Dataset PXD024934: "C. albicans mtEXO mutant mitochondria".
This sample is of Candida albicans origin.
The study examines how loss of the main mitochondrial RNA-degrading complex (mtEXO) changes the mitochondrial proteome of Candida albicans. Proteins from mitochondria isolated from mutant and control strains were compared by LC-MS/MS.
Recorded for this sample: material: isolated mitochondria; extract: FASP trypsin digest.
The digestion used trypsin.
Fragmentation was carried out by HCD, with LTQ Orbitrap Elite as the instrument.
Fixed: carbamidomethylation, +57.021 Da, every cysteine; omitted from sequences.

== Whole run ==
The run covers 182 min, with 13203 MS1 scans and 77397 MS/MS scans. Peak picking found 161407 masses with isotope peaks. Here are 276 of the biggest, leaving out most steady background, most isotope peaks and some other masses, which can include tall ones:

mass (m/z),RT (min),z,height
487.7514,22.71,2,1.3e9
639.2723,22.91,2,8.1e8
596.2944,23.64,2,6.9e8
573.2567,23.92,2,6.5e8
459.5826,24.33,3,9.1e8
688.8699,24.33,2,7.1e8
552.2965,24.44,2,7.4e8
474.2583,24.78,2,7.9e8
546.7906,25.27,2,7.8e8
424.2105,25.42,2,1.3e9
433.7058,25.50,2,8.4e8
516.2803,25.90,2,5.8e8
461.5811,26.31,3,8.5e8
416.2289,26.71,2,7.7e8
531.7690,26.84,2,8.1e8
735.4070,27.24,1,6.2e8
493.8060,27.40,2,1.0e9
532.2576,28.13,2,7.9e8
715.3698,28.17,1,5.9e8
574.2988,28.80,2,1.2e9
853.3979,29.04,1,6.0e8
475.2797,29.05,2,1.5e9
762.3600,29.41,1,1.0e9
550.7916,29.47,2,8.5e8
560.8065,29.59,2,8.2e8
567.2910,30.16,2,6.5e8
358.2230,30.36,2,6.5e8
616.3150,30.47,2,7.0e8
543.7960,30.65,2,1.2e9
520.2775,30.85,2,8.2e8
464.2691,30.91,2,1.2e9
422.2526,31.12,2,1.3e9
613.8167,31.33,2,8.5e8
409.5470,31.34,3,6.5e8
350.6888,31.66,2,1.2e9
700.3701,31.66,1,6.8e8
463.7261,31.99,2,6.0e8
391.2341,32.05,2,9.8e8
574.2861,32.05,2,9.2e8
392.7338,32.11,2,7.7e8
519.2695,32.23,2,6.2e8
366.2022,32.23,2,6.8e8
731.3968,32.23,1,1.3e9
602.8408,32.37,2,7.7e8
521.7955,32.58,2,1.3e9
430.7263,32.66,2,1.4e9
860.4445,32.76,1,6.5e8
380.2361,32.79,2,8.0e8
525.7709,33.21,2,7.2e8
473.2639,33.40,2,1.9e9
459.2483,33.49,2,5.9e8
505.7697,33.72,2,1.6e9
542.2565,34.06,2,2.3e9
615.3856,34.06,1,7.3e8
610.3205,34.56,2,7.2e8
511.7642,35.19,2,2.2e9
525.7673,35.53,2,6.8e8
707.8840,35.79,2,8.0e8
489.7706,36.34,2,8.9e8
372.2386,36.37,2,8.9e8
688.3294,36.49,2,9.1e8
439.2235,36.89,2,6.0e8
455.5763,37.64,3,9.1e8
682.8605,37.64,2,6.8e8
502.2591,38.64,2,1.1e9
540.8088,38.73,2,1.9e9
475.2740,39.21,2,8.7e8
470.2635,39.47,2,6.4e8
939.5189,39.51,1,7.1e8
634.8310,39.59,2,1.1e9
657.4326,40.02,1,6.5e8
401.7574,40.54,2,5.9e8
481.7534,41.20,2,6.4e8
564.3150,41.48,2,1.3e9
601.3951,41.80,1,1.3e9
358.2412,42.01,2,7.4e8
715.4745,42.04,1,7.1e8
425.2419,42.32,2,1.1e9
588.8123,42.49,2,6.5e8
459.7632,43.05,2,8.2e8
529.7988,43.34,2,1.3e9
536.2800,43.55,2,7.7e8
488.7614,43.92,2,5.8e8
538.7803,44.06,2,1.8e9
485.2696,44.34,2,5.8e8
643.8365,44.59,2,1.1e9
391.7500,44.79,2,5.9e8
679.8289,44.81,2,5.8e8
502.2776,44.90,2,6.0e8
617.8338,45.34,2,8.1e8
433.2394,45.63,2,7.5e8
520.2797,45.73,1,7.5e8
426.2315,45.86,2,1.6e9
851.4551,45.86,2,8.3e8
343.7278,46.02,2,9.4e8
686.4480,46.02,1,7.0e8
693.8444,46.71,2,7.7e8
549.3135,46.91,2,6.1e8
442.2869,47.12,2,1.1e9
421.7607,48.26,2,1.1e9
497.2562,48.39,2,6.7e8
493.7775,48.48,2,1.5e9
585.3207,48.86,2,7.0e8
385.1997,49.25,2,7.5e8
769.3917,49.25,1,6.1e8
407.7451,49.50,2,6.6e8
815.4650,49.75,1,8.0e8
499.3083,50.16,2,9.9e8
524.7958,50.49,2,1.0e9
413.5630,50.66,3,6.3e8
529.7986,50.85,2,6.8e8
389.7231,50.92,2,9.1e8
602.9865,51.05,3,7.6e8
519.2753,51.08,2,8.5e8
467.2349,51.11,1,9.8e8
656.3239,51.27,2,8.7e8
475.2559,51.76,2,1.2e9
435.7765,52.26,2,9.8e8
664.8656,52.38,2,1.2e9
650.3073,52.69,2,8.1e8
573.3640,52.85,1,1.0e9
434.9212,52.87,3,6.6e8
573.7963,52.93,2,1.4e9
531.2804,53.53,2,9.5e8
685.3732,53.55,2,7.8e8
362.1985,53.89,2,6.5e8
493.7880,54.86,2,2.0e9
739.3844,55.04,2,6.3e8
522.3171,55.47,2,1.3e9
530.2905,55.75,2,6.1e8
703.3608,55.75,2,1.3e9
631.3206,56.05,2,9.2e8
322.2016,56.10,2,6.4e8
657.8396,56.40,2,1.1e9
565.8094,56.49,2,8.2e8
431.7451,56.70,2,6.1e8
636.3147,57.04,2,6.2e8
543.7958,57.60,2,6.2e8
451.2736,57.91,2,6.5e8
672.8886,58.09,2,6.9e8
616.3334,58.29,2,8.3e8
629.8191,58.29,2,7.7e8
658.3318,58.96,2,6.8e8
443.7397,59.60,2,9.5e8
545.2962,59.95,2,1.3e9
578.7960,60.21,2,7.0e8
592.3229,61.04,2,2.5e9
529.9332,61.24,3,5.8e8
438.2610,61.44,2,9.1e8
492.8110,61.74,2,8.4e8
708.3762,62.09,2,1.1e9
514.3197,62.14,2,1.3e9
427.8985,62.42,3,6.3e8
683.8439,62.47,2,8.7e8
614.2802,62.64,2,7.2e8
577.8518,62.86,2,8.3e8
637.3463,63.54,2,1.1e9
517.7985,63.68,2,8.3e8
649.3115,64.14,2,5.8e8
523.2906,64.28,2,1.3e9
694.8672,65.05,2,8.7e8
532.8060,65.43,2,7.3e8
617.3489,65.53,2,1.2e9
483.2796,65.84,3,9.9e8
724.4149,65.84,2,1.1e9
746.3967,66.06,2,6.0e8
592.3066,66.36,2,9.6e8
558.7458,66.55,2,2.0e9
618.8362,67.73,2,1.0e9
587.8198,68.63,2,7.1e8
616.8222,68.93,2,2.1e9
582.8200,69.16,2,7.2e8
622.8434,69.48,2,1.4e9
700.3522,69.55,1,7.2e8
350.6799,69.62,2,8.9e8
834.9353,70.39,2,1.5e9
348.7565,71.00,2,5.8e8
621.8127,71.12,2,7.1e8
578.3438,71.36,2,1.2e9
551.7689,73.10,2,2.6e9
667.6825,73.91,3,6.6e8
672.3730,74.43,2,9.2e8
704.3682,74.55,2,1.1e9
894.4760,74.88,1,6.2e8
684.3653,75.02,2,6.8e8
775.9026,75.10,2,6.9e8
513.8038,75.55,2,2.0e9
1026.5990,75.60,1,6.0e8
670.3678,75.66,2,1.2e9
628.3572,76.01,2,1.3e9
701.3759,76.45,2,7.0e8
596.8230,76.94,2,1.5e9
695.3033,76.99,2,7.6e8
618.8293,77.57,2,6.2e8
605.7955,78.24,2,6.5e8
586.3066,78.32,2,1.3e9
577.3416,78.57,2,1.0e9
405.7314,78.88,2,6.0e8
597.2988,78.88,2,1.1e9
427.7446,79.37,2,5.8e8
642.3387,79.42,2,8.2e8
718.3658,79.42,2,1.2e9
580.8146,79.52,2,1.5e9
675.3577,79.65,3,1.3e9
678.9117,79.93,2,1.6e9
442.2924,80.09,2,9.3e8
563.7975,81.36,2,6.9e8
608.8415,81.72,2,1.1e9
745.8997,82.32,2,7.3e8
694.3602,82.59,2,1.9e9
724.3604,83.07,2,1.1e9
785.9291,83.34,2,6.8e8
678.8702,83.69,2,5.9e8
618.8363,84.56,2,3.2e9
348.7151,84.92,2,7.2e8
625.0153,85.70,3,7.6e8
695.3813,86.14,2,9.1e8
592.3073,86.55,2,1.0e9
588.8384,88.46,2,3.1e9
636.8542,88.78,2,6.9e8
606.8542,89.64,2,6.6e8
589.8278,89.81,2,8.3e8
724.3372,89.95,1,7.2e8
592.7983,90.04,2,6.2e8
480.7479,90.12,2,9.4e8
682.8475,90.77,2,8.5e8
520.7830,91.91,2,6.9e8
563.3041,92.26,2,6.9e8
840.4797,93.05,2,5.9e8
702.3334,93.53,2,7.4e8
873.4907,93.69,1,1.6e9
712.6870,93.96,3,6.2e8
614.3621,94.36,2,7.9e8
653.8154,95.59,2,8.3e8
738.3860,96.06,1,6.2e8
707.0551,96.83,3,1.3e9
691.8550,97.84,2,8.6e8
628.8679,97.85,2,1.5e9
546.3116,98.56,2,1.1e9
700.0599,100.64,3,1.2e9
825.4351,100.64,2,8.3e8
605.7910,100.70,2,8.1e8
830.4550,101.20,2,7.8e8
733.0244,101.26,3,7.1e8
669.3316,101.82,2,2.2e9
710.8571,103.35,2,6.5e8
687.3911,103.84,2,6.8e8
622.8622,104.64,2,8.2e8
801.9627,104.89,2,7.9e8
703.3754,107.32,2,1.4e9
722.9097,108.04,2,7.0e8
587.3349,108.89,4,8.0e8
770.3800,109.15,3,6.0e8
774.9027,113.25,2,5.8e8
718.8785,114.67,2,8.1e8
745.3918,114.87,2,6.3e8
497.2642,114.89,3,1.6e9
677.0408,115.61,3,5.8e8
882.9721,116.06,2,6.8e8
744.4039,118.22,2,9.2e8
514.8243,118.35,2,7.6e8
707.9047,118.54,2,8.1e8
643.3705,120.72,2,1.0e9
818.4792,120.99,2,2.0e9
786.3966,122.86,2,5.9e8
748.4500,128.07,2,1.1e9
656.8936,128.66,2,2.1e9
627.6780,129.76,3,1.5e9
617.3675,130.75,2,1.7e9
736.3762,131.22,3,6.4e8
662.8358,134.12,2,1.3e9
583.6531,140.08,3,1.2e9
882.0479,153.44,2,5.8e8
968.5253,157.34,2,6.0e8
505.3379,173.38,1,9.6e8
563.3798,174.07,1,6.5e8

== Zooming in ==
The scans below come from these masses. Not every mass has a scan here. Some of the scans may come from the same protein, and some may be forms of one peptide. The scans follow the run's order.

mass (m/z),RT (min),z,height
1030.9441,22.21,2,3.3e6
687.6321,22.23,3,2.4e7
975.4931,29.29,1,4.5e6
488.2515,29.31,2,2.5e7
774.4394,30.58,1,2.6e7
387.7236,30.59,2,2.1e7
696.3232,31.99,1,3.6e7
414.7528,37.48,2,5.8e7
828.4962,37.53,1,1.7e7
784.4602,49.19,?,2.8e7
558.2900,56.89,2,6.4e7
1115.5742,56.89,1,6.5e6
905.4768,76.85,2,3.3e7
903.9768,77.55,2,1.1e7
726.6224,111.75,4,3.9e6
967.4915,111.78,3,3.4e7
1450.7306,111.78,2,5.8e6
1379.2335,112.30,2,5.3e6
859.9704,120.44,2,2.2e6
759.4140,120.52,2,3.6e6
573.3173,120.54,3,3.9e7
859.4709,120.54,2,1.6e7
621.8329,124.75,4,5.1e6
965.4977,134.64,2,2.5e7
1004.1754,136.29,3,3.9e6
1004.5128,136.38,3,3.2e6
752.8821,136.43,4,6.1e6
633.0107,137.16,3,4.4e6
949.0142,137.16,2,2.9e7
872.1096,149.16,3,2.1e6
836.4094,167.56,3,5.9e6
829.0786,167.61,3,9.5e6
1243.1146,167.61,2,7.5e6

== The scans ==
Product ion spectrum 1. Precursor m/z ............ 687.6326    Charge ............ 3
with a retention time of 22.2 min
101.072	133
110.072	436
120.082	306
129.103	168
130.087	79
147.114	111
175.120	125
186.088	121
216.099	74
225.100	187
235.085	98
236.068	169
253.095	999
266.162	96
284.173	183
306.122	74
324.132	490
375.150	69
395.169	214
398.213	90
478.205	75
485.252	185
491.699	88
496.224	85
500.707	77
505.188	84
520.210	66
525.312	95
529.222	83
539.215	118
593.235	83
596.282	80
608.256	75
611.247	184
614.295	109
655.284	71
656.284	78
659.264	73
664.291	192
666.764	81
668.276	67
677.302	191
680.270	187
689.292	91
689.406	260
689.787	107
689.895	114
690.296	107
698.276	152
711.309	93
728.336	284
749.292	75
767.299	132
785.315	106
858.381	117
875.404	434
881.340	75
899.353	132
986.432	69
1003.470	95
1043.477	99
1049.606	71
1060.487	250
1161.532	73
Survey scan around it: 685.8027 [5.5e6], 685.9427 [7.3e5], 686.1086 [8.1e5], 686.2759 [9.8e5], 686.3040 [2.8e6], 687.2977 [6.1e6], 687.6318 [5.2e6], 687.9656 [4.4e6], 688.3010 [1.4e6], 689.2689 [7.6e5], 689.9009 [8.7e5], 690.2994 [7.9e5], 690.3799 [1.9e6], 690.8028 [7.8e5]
Peak identities: y1 at 147.114 | y2 at 284.173 | y3 at 398.213 | y4 at 485.252 | y5 at 614.295 | y6 at 728.336 | y7 at 875.404 | y8 at 1003.470 | y9 at 1060.487 | y10 at 1161.532 | b2 at 253.095 | b3 at 324.132 | b4 at 395.169 | b5 at 496.224 | b6 at 611.247 | b6²⁺ at 306.122 | b7 at 698.276 | b8 at 785.315 | b9 at 899.353 | b10²⁺ at 500.707 | b11²⁺ at 529.222 | b12²⁺ at 593.235 | y1-H2O at 129.103 | y1-NH3 at 130.087 | y2-H2O at 266.162 | y5-H2O at 596.282 | y6-NH3 at 711.309 | y7-NH3 at 858.381 | y8-NH3 at 986.432 | y9-NH3 at 1043.477 | b2-H2O at 235.085 | b5-H2O at 478.205 | b7-H2O at 680.270 | b8-H2O at 767.299 | b9-H2O at 881.340 | b10-H2O²⁺ at 491.699 | b11-H2O²⁺ at 520.210 | a2 at 225.100 | GQ internal at 186.088 | NT internal at 216.099 | imm. Q at 101.072 | imm. H at 110.072 | imm. F at 120.082
Ranking:
1) DHAATDSSNTGQFNESNHK selected as M+1 0.99

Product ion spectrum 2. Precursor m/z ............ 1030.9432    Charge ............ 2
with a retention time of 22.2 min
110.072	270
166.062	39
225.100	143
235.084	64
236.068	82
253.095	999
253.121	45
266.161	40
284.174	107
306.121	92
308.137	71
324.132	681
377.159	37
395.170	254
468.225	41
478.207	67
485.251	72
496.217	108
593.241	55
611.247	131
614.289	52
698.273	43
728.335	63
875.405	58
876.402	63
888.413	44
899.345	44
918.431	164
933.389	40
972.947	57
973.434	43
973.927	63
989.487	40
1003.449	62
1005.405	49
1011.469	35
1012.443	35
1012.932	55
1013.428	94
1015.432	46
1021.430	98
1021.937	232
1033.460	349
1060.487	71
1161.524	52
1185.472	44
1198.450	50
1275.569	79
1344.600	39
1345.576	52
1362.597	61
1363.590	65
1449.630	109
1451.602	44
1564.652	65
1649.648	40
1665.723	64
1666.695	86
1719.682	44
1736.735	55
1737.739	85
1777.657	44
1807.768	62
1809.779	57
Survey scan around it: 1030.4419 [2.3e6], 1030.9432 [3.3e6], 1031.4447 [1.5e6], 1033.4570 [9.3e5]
Peak identities: y2 at 284.174 | y4 at 485.251 | y5 at 614.289 | y6 at 728.335 | y7 at 875.405 | y8 at 1003.449 | y9 at 1060.487 | y10 at 1161.524 | y11 at 1275.569 | y12 at 1362.597 | y13 at 1449.630 | y14 at 1564.652 | y15 at 1665.723 | y16 at 1736.735 | y17 at 1807.768 | b2 at 253.095 | b3 at 324.132 | b4 at 395.170 | b5 at 496.217 | b6 at 611.247 | b7 at 698.273 | b9 at 899.345 | b12 at 1185.472 | b12²⁺ at 593.241 | y2-H2O at 266.161 | y4-NH3 at 468.225 | y12-H2O at 1344.600 | y12-NH3 at 1345.576 | b2-H2O at 235.084 | b3-H2O at 306.121 | b4-H2O at 377.159 | b5-H2O at 478.207 | a2 at 225.100 | prec-H2O²⁺ at 1021.430 | prec-NH3²⁺ at 1021.937 | imm. H at 110.072 | y7 isotope at 876.402 | y12 isotope at 1363.590 | y16 isotope at 1737.739
Ranking:
1) DHAATDSSNTGQFNESNHK selected as M+1 0.99

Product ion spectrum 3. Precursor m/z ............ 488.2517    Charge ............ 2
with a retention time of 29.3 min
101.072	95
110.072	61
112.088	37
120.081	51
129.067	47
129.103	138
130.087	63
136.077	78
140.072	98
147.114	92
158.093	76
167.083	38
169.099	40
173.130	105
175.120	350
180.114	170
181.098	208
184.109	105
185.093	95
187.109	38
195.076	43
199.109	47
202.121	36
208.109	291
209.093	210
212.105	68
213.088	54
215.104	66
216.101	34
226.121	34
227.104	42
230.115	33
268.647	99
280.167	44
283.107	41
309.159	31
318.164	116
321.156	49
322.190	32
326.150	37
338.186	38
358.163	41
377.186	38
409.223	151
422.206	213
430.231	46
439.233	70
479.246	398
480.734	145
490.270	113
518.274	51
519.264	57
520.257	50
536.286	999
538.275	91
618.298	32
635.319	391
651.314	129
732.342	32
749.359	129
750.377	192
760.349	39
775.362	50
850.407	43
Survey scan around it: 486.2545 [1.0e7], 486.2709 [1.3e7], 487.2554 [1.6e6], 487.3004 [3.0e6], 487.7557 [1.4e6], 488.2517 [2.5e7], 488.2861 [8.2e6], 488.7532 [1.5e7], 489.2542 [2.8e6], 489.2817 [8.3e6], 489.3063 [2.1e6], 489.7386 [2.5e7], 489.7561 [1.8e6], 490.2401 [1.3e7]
Peak identities: y1 at 175.120 | y2 at 338.186 | y3 at 439.233 | y4 at 536.286 | y4²⁺ at 268.647 | y5 at 651.314 | y6 at 750.377 | b2 at 226.121 | y1-NH3 at 158.093 | y2-NH3 at 321.156 | y4-H2O at 518.274 | b2-H2O at 208.109 | b2-NH3 at 209.093 | b4-H2O at 422.206 | b5-H2O at 519.264 | a1 at 101.072 | prec-H2O²⁺ at 479.246 | PT-H2O internal at 181.098 | DP-CO internal at 185.093 | VD-CO internal at 187.109 | PT internal at 199.109 | DP internal at 213.088 | VD internal at 215.104 | imm. R-NH3 at 112.088 | imm. Y at 136.077
Ranking:
1) QPVDPTYR 0.99

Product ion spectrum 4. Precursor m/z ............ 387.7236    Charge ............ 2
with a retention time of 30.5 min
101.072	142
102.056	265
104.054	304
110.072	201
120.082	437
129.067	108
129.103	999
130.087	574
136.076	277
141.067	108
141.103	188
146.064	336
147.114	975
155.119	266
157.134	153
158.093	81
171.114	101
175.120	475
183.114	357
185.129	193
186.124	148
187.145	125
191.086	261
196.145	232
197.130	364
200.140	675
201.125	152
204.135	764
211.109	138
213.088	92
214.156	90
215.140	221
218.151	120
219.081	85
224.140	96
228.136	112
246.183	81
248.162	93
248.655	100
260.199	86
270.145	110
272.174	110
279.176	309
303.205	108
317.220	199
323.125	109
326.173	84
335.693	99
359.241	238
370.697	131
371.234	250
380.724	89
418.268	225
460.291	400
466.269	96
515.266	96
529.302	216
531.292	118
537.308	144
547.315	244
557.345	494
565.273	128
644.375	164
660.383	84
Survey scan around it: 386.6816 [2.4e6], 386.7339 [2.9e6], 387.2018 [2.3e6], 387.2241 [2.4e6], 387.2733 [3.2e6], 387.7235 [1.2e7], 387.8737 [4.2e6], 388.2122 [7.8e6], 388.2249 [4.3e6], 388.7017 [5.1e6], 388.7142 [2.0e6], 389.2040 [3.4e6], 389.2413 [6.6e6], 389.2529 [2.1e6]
Peak identities: y1 at 147.114 | y2 at 204.135 | y3 at 317.220 | y4 at 418.268 | y5 at 547.315 | b2 at 228.136 | y1-H2O at 129.103 | y1-NH3 at 130.087 | y2-H2O at 186.124 | y4-NH3²⁺ at 201.125 | y5-H2O at 529.302 | b2-NH3 at 211.109 | a2 at 200.140 | imm. E at 102.056
Ranking:
1) NLETIGK 0.95

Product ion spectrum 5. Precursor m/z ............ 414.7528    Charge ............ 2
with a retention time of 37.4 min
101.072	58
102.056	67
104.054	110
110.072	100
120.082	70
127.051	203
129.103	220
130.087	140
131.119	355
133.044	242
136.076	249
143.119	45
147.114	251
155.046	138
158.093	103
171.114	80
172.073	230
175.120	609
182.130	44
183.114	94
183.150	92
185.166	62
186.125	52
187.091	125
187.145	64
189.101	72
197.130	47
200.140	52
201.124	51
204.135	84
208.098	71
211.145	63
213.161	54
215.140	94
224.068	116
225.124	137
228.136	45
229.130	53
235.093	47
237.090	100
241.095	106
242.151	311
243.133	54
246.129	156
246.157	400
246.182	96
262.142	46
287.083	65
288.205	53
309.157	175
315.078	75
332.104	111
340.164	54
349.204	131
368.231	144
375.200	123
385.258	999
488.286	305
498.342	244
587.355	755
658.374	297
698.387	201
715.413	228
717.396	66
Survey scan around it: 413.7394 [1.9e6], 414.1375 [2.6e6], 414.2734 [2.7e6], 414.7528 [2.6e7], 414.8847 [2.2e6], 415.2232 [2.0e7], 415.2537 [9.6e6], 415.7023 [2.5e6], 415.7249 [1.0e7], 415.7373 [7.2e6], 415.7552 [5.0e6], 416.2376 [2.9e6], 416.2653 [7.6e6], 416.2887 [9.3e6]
Peak identities: y1 at 175.120 | y2 at 246.157 | y3 at 375.200 | y4 at 488.286 | y5 at 587.355 | y6 at 715.413 | b2 at 242.151 | y1-NH3 at 158.093 | y2-NH3 at 229.130 | y6-NH3 at 698.387 | y6-H2O²⁺ at 349.204 | b2-NH3 at 225.124 | imm. Q at 101.072 | imm. E at 102.056
Ranking:
1) IQVIEAR 0.98

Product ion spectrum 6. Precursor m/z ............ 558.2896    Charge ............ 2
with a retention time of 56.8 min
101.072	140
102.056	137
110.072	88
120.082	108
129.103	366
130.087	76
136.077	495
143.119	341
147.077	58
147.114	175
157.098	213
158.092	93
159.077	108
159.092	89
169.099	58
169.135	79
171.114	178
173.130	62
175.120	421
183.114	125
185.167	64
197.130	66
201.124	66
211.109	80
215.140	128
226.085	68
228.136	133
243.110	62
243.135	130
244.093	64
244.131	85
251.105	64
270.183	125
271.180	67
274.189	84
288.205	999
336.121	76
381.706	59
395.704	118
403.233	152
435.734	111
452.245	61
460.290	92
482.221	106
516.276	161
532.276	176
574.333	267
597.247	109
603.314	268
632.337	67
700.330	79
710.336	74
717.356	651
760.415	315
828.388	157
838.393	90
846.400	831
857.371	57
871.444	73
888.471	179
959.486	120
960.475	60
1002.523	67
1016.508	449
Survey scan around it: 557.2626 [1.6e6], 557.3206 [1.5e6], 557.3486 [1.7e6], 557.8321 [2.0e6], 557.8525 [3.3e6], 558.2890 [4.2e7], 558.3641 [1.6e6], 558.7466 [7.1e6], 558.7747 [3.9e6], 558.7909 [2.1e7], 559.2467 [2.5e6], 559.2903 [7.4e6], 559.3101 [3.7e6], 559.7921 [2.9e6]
Peak identities: y1 at 175.120 | y2 at 288.205 | y3 at 403.233 | y4 at 532.276 | y5 at 603.314 | y6 at 717.356 | y7 at 846.400 | y8 at 959.486 | y9 at 1016.508 | b2 at 157.098 | b3 at 270.183 | y1-NH3 at 158.092 | y2-NH3 at 271.180 | y6-NH3 at 700.330 | a2 at 129.103 | GI-CO internal at 143.119 | GI internal at 171.114 | IE-CO internal at 215.140 | EN-H2O internal at 226.085 | IE internal at 243.135 | EN internal at 244.093 | imm. E at 102.056
Ranking:
1) VGIENAEDLR 0.99

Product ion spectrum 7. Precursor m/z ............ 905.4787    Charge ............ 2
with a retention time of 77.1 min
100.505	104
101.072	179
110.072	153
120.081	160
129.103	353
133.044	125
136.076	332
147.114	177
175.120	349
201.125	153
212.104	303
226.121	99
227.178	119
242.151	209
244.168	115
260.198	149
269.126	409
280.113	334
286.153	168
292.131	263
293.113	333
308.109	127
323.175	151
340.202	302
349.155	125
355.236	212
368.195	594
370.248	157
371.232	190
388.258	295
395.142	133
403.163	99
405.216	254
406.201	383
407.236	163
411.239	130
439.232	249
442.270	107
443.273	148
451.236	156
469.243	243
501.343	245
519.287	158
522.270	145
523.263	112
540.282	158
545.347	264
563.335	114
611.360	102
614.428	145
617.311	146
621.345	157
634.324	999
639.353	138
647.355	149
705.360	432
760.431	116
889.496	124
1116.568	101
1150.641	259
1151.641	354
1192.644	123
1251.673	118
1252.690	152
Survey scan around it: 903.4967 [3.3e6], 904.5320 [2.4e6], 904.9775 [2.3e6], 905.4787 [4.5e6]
Peak identities: y1 at 175.120 | y11 at 1150.641 | y12 at 1251.673 | a1 at 101.072 | y11 isotope at 1151.641
Ranking:
1) QADGAITPPPDLNTGIAR selected as M+3 0.40

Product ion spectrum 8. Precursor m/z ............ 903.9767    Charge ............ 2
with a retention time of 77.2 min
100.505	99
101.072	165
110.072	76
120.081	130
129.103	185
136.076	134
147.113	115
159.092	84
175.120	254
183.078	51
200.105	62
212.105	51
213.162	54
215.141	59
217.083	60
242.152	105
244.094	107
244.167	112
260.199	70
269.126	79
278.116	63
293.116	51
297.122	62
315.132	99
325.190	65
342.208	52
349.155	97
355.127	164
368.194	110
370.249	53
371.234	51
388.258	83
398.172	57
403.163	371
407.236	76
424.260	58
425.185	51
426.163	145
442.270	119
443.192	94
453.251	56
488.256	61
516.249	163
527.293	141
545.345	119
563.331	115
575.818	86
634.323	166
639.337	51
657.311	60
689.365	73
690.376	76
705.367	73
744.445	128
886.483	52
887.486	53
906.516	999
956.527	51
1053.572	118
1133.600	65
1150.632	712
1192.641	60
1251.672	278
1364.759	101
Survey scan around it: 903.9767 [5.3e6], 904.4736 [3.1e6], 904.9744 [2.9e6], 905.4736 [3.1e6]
Peak identities: y1 at 175.120 | y7 at 744.445 | y9 at 956.527 | y10 at 1053.572 | y10²⁺ at 527.293 | y11 at 1150.632 | y11²⁺ at 575.818 | y12 at 1251.672 | y13 at 1364.759 | b2 at 200.105 | b3 at 315.132 | b5 at 443.192 | y11-NH3 at 1133.600 | b2-NH3 at 183.078 | b3-H2O at 297.122 | b4-NH3 at 355.127 | b5-H2O at 425.185 | b5-NH3 at 426.163 | a1 at 101.072 | GAI internal at 242.152 | ADG internal at 244.094 | PPPDLN internal at 634.323
Ranking:
1) QADGAITPPPDLNTGIAR 0.99

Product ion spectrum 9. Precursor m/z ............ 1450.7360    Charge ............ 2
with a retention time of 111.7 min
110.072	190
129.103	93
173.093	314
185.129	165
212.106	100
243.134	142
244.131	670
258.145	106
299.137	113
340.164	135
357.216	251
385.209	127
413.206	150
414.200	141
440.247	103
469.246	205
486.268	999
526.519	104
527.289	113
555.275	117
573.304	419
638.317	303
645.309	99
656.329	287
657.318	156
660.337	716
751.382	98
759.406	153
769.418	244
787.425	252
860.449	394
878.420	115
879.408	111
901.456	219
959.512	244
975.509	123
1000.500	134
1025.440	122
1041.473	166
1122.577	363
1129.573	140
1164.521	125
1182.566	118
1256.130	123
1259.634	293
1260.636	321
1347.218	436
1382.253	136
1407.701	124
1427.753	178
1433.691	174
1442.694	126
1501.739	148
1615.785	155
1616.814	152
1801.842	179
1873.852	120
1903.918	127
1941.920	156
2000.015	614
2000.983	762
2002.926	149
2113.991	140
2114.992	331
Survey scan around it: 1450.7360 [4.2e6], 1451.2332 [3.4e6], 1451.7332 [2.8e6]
Peak identities: y4 at 486.268 | y5 at 573.304 | y6 at 660.337 | y7 at 759.406 | y8 at 860.449 | y9 at 959.512 | y10 at 1122.577 | y11 at 1259.634 | y13 at 1501.739 | y13²⁺ at 751.382 | y14 at 1615.785 | y17 at 2000.015 | y17²⁺ at 1000.500 | y18 at 2113.991 | b2 at 173.093 | b3 at 244.131 | b4 at 357.216 | b8 at 787.425 | b9 at 901.456 | b17 at 1941.920 | y1-H2O at 129.103 | y2-NH3 at 258.145 | y4-NH3 at 469.246 | b6-H2O at 555.275 | b7-H2O at 656.329 | b8-H2O at 769.418 | AI internal at 185.129 | NP internal at 212.106 | IE internal at 243.134 | SPN internal at 299.137 | PNQ internal at 340.164 | AAIE internal at 385.209 | imm. H at 110.072 | y11 isotope at 1260.636 | y18 isotope at 2114.992
Ranking:
1) TAAIESTLNPTWNEIHYVTVSSPNQK 0.99

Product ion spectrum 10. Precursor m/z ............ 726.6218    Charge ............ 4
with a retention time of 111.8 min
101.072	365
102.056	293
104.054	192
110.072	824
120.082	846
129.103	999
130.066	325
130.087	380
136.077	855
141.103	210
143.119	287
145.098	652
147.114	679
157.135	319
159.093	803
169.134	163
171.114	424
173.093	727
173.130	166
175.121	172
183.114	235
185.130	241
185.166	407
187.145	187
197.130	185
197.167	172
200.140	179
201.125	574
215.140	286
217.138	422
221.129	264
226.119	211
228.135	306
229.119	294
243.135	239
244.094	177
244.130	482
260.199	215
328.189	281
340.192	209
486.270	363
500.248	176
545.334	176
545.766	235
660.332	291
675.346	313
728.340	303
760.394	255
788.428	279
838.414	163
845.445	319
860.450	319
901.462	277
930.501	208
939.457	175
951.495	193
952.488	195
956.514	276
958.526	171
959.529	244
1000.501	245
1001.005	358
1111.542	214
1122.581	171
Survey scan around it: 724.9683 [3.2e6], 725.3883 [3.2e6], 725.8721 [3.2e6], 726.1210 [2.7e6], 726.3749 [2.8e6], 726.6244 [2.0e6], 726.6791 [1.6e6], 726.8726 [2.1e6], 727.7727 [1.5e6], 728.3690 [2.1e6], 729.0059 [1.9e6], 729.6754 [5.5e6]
Peak identities: y1 at 147.114 | y4 at 486.270 | y6 at 660.332 | y8 at 860.450 | y9 at 959.529 | y10 at 1122.581 | y17²⁺ at 1000.501 | b2 at 173.093 | b3 at 244.130 | b9 at 901.462 | y1-H2O at 129.103 | y1-NH3 at 130.087 | b3-H2O at 226.119 | a2 at 145.098 | imm. Q at 101.072 | imm. E at 102.056 | imm. H at 110.072 | imm. Y at 136.077 | imm. W at 159.093 | y17²⁺ isotope at 1001.005
Ranking:
1) TAAIESTLNPTWNEIHYVTVSSPNQK selected as M+3 0.85

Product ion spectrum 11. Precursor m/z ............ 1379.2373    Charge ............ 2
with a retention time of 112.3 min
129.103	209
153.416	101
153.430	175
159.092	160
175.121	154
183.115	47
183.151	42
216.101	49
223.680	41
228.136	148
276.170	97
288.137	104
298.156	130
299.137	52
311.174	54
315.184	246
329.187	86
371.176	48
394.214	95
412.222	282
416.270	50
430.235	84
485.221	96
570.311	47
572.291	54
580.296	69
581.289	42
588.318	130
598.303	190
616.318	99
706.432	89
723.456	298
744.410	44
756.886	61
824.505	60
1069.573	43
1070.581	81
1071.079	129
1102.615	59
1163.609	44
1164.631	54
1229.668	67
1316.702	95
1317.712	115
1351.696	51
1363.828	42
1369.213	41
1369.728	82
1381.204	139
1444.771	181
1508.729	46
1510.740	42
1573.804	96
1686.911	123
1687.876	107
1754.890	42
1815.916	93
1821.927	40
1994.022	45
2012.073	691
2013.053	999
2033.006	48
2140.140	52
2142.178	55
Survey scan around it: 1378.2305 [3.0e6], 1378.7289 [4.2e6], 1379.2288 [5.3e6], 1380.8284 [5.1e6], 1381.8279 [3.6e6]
Peak identities: y1 at 175.121 | y4 at 416.270 | y7 at 723.456 | y8 at 824.505 | y13 at 1229.668 | y14 at 1316.702 | y16 at 1444.771 | y17 at 1573.804 | y18 at 1686.911 | y19 at 1815.916 | y21 at 2012.073 | y22 at 2140.140 | y22²⁺ at 1070.581 | y23²⁺ at 1163.609 | b2 at 228.136 | b3 at 329.187 | b4 at 430.235 | b5 at 616.318 | b6 at 744.410 | b9 at 1069.573 | b20 at 2033.006 | y7-NH3 at 706.432 | y21-H2O at 1994.022 | b3-H2O at 311.174 | b4-H2O at 412.222 | b5-H2O at 598.303 | b10-H2O at 1164.631 | b12-NH3 at 1351.696 | a5 at 588.318 | prec-H2O²⁺ at 1369.213 | prec-NH3²⁺ at 1369.728 | NT internal at 216.101 | TW internal at 288.137 | WK internal at 315.184 | imm. W at 159.092 | y22²⁺ isotope at 1071.079 | y14 isotope at 1317.712
Ranking:
1) INTTWKPVELEGASGAGGYTPPIGAIR selected as M+2 0.99

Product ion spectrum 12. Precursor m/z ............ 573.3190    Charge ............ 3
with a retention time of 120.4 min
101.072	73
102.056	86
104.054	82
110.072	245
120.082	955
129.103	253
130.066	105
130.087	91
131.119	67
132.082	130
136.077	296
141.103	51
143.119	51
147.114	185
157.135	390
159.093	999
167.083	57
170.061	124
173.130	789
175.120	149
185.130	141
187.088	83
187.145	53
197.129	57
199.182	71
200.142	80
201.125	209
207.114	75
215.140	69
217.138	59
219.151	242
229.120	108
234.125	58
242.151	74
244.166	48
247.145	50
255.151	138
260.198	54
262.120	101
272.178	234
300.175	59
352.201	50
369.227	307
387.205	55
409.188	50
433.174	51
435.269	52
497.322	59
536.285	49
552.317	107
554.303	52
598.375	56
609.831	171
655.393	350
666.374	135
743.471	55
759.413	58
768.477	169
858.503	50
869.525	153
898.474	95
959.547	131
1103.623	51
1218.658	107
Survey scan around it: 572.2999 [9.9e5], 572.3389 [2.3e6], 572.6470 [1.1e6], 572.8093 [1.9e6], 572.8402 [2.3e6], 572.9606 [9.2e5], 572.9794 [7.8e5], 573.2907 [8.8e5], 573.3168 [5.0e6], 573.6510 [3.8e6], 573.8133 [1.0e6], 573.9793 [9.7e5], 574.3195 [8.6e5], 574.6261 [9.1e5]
Peak identities: y1 at 175.120 | y3 at 369.227 | y4 at 497.322 | y5 at 598.375 | y6 at 655.393 | y7 at 768.477 | y8 at 869.525 | y8²⁺ at 435.269 | y10 at 1103.623 | y10²⁺ at 552.317 | y11 at 1218.658 | y11²⁺ at 609.831 | y12²⁺ at 666.374 | y13²⁺ at 759.413 | b2 at 201.125 | b3 at 387.205 | y3-NH3 at 352.201 | a2 at 173.130 | TL-CO internal at 187.145 | TL-H2O internal at 197.129 | TL internal at 215.140 | LD internal at 229.120 | LW-CO internal at 272.178 | LW internal at 300.175 | imm. F at 120.082 | imm. W at 159.093
Ranking:
1) SLWLDSFTLGTKPPR 0.99

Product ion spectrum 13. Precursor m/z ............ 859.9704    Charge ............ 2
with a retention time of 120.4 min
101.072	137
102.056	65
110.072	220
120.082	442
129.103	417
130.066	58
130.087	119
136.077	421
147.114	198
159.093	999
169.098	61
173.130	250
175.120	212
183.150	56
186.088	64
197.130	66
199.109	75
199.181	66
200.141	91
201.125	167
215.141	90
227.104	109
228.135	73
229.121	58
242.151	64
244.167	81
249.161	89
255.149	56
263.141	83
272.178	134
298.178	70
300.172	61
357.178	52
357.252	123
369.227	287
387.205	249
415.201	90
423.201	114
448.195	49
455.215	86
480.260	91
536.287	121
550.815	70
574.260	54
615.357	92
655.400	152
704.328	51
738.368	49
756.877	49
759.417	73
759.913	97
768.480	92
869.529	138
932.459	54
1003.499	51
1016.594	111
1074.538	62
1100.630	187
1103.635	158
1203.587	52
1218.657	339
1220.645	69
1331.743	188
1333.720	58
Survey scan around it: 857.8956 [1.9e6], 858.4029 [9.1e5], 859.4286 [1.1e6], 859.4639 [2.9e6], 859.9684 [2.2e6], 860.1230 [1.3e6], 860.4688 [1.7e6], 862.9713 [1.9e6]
Peak identities: y1 at 175.120 | y2 at 272.178 | y3 at 369.227 | y6 at 655.400 | y7 at 768.480 | y8 at 869.529 | y9 at 1016.594 | y10 at 1103.635 | y11 at 1218.657 | y12 at 1331.743 | y13²⁺ at 759.417 | b2 at 201.125 | b3 at 387.205 | y2-NH3 at 255.149 | b8-H2O at 932.459 | a2 at 173.130 | TL-H2O internal at 197.130 | TL internal at 215.141 | LD internal at 229.121 | LW internal at 300.172 | WLD internal at 415.201 | imm. F at 120.082 | imm. W at 159.093 | y13²⁺ isotope at 759.913
Ranking:
1) SLWLDSFTLGTKPPR selected as M+1 0.99

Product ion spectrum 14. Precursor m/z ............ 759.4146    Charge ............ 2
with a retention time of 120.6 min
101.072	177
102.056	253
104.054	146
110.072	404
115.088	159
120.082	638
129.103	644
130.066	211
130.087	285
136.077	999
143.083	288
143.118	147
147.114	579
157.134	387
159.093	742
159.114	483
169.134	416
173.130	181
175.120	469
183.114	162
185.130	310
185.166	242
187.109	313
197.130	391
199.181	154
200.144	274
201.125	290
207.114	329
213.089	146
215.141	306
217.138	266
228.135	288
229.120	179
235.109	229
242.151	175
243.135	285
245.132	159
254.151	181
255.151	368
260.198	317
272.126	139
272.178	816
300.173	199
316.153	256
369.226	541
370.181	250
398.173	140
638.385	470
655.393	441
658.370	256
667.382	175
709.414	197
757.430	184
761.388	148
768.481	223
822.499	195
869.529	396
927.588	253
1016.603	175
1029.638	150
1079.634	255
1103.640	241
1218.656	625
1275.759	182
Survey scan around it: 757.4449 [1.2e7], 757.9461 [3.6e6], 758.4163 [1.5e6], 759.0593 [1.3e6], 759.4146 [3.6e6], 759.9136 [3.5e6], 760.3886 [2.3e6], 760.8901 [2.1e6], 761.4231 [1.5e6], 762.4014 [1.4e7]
Relative to scan 12, the neutral mass is about 200.12 Da lighter. The two peak together, so the shorter may have broken off the longer in the ion source. The peaks in common include scan 12's y1, y3, y6, y7, y8, y10 and y11.
Peak identities: y1 at 175.120 | y3 at 369.226 | y6 at 655.393 | y7 at 768.481 | y8 at 869.529 | y9 at 1016.603 | y10 at 1103.640 | y11 at 1218.656 | b2 at 300.173 | y2-NH3 at 255.151 | a2 at 272.178 | LDS internal at 316.153 | imm. F at 120.082 | imm. W at 159.093
Ranking:
1) WLDSFTLGTKPPR 0.99

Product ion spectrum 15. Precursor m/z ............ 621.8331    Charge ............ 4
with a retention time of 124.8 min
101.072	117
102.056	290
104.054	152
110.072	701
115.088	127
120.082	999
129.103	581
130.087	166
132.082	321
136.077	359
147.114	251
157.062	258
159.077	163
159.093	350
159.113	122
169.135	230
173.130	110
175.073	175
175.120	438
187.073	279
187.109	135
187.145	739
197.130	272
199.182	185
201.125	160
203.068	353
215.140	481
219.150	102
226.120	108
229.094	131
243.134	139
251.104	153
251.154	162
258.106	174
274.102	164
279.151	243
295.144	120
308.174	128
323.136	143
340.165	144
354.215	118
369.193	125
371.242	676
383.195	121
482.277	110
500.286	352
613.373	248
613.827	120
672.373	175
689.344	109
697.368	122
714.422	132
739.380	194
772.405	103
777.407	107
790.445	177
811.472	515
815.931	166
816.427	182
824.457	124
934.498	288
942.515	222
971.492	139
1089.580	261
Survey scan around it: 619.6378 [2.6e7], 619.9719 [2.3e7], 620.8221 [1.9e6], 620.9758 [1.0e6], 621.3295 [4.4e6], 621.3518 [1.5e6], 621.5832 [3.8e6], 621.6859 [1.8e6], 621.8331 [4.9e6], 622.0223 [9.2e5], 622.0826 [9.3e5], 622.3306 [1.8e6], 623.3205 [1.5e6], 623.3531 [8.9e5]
Peak identities: y1 at 175.120 | y3 at 371.242 | y4 at 500.286 | y5 at 613.373 | y6 at 714.422 | y7 at 811.472 | y8 at 942.515 | y9 at 1089.580 | y10²⁺ at 613.827 | y13²⁺ at 772.405 | y14²⁺ at 815.931 | b2 at 229.094 | b7 at 739.380 | b13²⁺ at 697.368 | y3-NH3 at 354.215 | y4-H2O at 482.277 | b3-NH3 at 340.165 | GLH internal at 308.174 | PVGE internal at 383.195 | imm. E at 102.056 | imm. M at 104.054 | imm. H at 110.072 | imm. F at 120.082 | y14²⁺ isotope at 816.427
Ranking:
1) NNKPVGELSFGLHFMPTIEPVR selected as M+2 0.99

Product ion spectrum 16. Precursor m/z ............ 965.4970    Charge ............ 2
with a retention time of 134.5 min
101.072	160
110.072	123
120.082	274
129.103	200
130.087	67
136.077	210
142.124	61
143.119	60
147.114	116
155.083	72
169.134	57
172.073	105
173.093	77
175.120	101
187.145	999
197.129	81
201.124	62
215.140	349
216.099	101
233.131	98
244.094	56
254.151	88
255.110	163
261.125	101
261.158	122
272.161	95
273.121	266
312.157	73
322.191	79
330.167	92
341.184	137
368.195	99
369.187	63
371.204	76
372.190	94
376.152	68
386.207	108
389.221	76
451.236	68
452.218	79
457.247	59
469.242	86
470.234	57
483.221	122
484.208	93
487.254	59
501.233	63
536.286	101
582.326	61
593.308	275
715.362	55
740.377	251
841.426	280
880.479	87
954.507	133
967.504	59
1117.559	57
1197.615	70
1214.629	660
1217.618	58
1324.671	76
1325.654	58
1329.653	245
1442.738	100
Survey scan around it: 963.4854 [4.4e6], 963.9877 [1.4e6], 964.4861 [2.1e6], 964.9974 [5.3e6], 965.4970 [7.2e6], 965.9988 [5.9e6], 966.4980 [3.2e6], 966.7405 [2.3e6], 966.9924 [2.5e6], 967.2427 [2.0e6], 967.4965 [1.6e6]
Peak identities: y1 at 147.114 | y2 at 261.158 | y3 at 389.221 | y4 at 536.286 | y5 at 593.308 | y6 at 740.377 | y7 at 841.426 | y8 at 954.507 | y10 at 1214.629 | y11 at 1329.653 | y12 at 1442.738 | b2 at 215.140 | b3 at 272.161 | b4 at 386.207 | b5 at 487.254 | b7 at 715.362 | y1-H2O at 129.103 | y1-NH3 at 130.087 | y3-H2O at 371.204 | y3-NH3 at 372.190 | b2-H2O at 197.129 | b3-H2O at 254.151 | b4-H2O at 368.195 | b5-H2O at 469.242 | b6-H2O at 582.326 | a2 at 187.145 | GN internal at 172.073 | NT internal at 216.099 | PY-CO internal at 233.131 | GNT-H2O internal at 255.110 | PY internal at 261.125 | GNT internal at 273.121 | TLD-H2O internal at 312.157 | TLD internal at 330.167 | DPY internal at 376.152 | imm. Q at 101.072 | imm. F at 120.082 | imm. Y at 136.077
Ranking:
1) TIGNTLDPYLTFGFQNK selected as M+1 0.99

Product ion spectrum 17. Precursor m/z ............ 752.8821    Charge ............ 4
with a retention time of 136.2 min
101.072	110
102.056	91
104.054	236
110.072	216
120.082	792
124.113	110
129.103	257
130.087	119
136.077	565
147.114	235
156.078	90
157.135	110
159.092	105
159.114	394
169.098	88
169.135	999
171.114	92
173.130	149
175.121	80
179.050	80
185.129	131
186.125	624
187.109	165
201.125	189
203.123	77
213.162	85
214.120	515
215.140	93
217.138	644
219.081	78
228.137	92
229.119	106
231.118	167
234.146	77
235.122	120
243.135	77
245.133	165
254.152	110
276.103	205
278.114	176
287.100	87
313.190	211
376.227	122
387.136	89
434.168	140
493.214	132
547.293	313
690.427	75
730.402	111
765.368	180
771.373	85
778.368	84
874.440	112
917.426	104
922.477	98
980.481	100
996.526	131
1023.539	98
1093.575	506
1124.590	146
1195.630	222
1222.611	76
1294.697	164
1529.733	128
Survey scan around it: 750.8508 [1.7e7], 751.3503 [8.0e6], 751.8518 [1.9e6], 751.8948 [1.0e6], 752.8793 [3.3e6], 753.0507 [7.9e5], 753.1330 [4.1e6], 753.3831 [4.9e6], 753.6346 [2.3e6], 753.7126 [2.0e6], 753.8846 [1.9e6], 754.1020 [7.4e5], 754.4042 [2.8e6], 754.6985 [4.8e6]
Peak identities: y1 at 147.114 | y6 at 771.373 | y8 at 996.526 | y9 at 1093.575 | y9²⁺ at 547.293 | y10 at 1222.611 | b2 at 245.133 | y1-H2O at 129.103 | y1-NH3 at 130.087 | a2 at 217.138 | VNV internal at 313.190 | imm. E at 102.056 | imm. M at 104.054 | imm. H at 110.072 | imm. F at 120.082
Ranking:
1) LMTSFPHVETVNVSMLEPPKFDFNTK 0.60

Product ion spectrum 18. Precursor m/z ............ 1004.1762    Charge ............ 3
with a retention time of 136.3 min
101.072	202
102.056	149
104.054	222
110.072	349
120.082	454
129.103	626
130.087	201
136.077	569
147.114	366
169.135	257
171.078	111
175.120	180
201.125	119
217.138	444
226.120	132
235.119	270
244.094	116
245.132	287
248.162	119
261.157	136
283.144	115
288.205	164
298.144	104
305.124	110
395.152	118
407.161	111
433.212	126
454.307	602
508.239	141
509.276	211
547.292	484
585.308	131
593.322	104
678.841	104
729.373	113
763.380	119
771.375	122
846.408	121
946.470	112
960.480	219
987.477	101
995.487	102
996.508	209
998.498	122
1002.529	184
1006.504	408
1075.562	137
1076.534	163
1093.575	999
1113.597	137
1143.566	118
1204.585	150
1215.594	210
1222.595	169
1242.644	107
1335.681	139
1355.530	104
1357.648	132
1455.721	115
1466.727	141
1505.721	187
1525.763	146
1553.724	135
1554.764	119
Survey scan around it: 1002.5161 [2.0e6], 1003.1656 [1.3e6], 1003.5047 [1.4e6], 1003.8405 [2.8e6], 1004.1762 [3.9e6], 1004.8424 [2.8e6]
Peak identities: y1 at 147.114 | y2 at 248.162 | y4 at 509.276 | y6 at 771.375 | y8 at 996.508 | y9 at 1093.575 | y9²⁺ at 547.292 | y10 at 1222.595 | y11 at 1335.681 | y12 at 1466.727 | b2 at 245.132 | b4 at 433.212 | b10 at 1143.566 | b11 at 1242.644 | b12²⁺ at 678.841 | b13 at 1455.721 | y1-H2O at 129.103 | y1-NH3 at 130.087 | y9-H2O at 1075.562 | y9-NH3 at 1076.534 | y10-H2O at 1204.585 | b14-NH3 at 1525.763 | b14-NH3²⁺ at 763.380 | b18-NH3²⁺ at 998.498 | a2 at 217.138 | TV internal at 201.125 | PH internal at 235.119 | PPKFD internal at 585.308 | imm. E at 102.056 | imm. M at 104.054 | imm. H at 110.072 | imm. F at 120.082
Ranking:
1) LMTSFPHVETVNVSMLEPPKFDFNTK selected as M+2 0.95
2) LMTSFPHVETVN(+0.98)VSMLEPPKFDFNTK selected as M+1 0.05
A deamidated peptide is hard to tell from a heavier isotope of the unmodified one.

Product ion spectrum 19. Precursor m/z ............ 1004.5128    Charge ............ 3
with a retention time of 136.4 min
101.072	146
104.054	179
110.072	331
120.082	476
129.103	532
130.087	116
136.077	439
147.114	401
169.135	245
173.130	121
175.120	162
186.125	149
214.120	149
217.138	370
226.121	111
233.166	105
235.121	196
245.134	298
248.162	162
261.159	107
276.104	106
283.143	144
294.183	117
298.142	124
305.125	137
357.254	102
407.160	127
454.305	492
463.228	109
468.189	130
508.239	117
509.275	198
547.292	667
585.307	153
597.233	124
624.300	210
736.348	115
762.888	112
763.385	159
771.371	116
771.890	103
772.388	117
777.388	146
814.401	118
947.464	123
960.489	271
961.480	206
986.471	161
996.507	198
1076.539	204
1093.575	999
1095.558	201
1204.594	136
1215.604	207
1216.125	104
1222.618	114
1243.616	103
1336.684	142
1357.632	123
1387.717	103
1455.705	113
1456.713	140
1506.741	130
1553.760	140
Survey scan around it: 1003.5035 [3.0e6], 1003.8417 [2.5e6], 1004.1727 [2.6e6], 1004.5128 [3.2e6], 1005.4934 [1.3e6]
Peak identities: y1 at 147.114 | y2 at 248.162 | y4 at 509.275 | y5 at 624.300 | y6 at 771.371 | y9 at 1093.575 | y9²⁺ at 547.292 | y10 at 1222.618 | y13 at 1553.760 | y13²⁺ at 777.388 | b2 at 245.134 | b7 at 814.401 | b14²⁺ at 771.890 | y1-H2O at 129.103 | y1-NH3 at 130.087 | y9-NH3 at 1076.539 | y10-H2O at 1204.594 | b14-H2O²⁺ at 762.888 | a2 at 217.138 | VN-CO internal at 186.125 | VN internal at 214.120 | PH internal at 235.121 | PPKFD internal at 585.307 | imm. M at 104.054 | imm. H at 110.072 | imm. F at 120.082 | b14-H2O²⁺ isotope at 763.385 | b14²⁺ isotope at 772.388
Ranking:
1) LMTSFPHVETVNVSMLEPPKFDFNTK selected as M+3 0.50
2) LMTSFPHVETVN(+0.98)VSMLEPPKFDFNTK selected as M+2 0.40
A deamidated peptide is hard to tell from a heavier isotope of the unmodified one.

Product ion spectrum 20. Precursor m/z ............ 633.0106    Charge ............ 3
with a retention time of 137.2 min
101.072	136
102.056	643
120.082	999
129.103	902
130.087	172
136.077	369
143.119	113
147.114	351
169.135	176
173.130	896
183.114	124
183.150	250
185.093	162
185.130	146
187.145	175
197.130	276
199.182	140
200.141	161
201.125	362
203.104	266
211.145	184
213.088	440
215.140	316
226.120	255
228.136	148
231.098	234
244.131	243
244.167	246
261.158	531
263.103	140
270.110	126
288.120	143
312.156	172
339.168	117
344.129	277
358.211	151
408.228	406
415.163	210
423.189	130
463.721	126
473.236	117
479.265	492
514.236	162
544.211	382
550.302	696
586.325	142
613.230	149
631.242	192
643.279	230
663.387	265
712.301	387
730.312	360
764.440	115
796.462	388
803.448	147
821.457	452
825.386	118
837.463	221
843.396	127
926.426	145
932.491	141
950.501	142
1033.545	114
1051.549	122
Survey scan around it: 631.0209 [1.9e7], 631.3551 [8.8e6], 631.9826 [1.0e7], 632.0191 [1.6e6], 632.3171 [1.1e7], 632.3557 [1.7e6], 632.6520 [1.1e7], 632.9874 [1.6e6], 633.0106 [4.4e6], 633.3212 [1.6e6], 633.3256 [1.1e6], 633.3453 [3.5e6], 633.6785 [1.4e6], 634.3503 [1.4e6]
Peak identities: y1 at 147.114 | y2 at 244.167 | y3 at 358.211 | y4 at 473.236 | y5 at 586.325 | y7 at 796.462 | b2 at 228.136 | y1-H2O at 129.103 | y1-NH3 at 130.087 | b4-NH3 at 339.168 | a1 at 101.072 | a2 at 200.141 | imm. E at 102.056 | imm. F at 120.082
Ranking:
1) QVGAIQFDLEPLIDNPK 0.90
Likely interfering peptide: VPDMAESITEGTLAAFNK, 3+, precursor 631.98. Ions: b2 at 197.130 | y2 at 261.158 | b3 at 312.156 | y3 at 408.228 | y4 at 479.265 | b5 at 514.236 | y5 at 550.302 | b6 at 643.279 | y6 at 663.387 | b7 at 730.312 | y7 at 764.440 | y8 at 821.457 | b8 at 843.396 | y9 at 950.501 | y10 at 1051.549

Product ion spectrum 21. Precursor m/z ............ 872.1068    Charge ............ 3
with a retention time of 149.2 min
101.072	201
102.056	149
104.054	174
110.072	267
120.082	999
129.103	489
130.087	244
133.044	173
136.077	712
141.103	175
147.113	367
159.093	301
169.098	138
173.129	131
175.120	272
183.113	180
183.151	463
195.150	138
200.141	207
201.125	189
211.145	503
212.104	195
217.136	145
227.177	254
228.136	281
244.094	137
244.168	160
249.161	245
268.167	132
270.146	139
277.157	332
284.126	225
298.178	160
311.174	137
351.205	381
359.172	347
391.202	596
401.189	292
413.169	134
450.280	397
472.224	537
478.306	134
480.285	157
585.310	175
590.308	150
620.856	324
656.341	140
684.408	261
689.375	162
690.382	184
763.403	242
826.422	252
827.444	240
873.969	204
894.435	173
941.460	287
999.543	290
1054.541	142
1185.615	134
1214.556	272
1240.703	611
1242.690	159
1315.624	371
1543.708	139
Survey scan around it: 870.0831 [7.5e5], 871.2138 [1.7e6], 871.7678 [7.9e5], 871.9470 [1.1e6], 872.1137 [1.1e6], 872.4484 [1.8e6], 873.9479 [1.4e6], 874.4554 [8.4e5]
Peak identities: y1 at 147.113 | y3 at 450.280 | y6 at 826.422 | y7 at 941.460 | y8 at 1054.541 | y9 at 1214.556 | y10 at 1315.624 | y12 at 1543.708 | y14²⁺ at 894.435 | b2 at 211.145 | b8 at 827.444 | y1-H2O at 129.103 | y1-NH3 at 130.087 | y3-NH3²⁺ at 217.136 | b5-H2O at 480.285 | a2 at 183.151 | PIS internal at 298.178 | imm. E at 102.056 | imm. F at 120.082 | imm. C(cam) at 133.044
Ranking:
1) IPISSLSEPFN(+0.98)ITCIDFNDFRK 0.85

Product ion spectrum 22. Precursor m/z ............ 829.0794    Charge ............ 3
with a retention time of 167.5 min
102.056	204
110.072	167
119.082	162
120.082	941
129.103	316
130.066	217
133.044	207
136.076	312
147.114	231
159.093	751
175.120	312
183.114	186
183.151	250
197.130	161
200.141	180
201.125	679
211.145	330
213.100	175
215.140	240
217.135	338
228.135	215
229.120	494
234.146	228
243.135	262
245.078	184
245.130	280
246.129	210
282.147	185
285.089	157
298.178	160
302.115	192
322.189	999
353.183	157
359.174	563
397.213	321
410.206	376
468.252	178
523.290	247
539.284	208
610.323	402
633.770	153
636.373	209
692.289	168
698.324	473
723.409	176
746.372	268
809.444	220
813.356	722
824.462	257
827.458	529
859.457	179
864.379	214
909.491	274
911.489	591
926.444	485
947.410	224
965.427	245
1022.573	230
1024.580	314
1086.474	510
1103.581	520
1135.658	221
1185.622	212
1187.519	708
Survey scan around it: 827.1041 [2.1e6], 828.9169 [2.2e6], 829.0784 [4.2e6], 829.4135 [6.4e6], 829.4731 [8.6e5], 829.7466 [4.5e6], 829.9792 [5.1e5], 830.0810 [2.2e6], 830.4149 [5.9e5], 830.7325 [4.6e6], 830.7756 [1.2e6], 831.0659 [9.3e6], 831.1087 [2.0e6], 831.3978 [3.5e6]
Peak identities: y1 at 175.120 | y2 at 322.189 | y5 at 698.324 | y6 at 813.356 | y7 at 926.444 | y8 at 1086.474 | y9 at 1187.519 | b2 at 211.145 | b8 at 827.458 | b11 at 1185.622 | b8-H2O at 809.444 | a2 at 183.151 | PIS internal at 298.178 | PFN internal at 359.174 | imm. E at 102.056 | imm. F at 120.082 | imm. C(cam) at 133.044
Ranking:
1) IPISSLSEPFNITCIDFNDFR 0.99

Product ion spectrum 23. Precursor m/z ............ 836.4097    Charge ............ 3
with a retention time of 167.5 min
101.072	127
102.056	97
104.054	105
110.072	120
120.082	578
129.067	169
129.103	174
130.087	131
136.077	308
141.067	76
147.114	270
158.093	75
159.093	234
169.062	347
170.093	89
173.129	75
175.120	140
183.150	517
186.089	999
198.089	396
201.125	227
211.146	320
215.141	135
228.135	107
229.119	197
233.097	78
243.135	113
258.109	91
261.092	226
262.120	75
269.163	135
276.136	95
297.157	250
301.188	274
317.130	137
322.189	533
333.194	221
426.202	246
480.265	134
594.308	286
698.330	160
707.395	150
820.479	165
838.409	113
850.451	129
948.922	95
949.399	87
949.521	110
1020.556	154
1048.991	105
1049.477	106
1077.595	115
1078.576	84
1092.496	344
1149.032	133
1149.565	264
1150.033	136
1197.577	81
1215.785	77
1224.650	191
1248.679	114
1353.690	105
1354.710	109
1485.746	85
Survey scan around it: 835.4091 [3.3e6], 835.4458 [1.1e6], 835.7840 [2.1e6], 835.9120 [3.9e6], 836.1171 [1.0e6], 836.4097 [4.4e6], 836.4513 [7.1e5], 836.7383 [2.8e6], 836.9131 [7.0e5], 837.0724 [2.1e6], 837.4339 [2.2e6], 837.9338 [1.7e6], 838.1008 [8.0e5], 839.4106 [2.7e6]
Peak identities: y1 at 175.120 | y2 at 322.189 | y4²⁺ at 276.136 | y5 at 698.330 | y15²⁺ at 948.922 | y18²⁺ at 1092.496 | y19²⁺ at 1149.032 | y20²⁺ at 1197.577 | b2 at 211.146 | y1-NH3 at 158.093 | a2 at 183.150 | imm. F at 120.082
Ranking:
1) IPISSLSEPFNITCIDFNDFR + a sodium ion in place of a proton (+21.982 Da) (site open) 0.40

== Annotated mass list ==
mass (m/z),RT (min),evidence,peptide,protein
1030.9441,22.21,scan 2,DHAATDSSNTGQFNESNHK selected as M+1,TCB1
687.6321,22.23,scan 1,DHAATDSSNTGQFNESNHK selected as M+1,TCB1
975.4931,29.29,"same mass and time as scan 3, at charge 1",QPVDPTYR,TCB1
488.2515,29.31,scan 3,QPVDPTYR,TCB1
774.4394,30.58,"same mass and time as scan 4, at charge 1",NLETIGK,TCB1
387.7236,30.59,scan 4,NLETIGK,TCB1
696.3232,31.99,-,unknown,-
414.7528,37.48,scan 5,IQVIEAR,TCB1
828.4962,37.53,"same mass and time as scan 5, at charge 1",IQVIEAR,TCB1
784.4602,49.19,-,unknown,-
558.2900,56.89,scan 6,VGIENAEDLR,TCB1
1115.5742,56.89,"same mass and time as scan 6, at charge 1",VGIENAEDLR,TCB1
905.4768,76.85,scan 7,QADGAITPPPDLNTGIAR selected as M+3 (only a guess),"TCB1, if the peptide is right"
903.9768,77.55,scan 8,QADGAITPPPDLNTGIAR,TCB1
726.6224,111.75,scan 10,TAAIESTLNPTWNEIHYVTVSSPNQK selected as M+3,TCB1
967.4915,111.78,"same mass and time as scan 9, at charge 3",TAAIESTLNPTWNEIHYVTVSSPNQK,TCB1
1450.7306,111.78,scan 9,TAAIESTLNPTWNEIHYVTVSSPNQK,TCB1
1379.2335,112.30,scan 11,INTTWKPVELEGASGAGGYTPPIGAIR selected as M+2,TCB1
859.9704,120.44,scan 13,SLWLDSFTLGTKPPR selected as M+1,TCB1
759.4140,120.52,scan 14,WLDSFTLGTKPPR,TCB1
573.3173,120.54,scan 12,SLWLDSFTLGTKPPR,TCB1
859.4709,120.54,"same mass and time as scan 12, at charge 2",SLWLDSFTLGTKPPR,TCB1
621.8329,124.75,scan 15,NNKPVGELSFGLHFMPTIEPVR selected as M+2,TCB1
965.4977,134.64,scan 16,TIGNTLDPYLTFGFQNK selected as M+1,TCB1
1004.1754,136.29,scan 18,LMTSFPHVETVNVSMLEPPKFDFNTK selected as M+2,TCB1
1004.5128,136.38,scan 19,LMTSFPHVETVNVSMLEPPKFDFNTK selected as M+3 (uncertain),TCB1
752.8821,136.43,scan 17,LMTSFPHVETVNVSMLEPPKFDFNTK (uncertain),"TCB1, if the peptide is right"
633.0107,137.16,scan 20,QVGAIQFDLEPLIDNPK,TCB1
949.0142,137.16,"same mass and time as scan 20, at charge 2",QVGAIQFDLEPLIDNPK,TCB1
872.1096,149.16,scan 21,IPISSLSEPFN(+0.98)ITCIDFNDFRK,TCB1
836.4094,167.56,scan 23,"IPISSLSEPFNITCIDFNDFR plus a sodium ion in place of a proton (+21.982 Da), site not determined (only a guess)","TCB1, if the peptide is right"
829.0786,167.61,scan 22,IPISSLSEPFNITCIDFNDFR,TCB1
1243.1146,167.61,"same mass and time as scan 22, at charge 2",IPISSLSEPFNITCIDFNDFR,TCB1

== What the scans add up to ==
- Scans 1, 2, 3, 4, 5, 6, 8, 9, 10, 11, 12, 13, 14, 15, 16, 18, 19, 20, 21 and 22: 16 peptides of Tricalbin (TCB1, A0A1D8PEY6). These scans cover residues 35-53, 93-100, 252-266, 340-365, 439-455, 477-498, 501-517, 528-574, 669-712 and 729-754 of its 1228 residues. Scans 7, 17 and 23 may belong here too.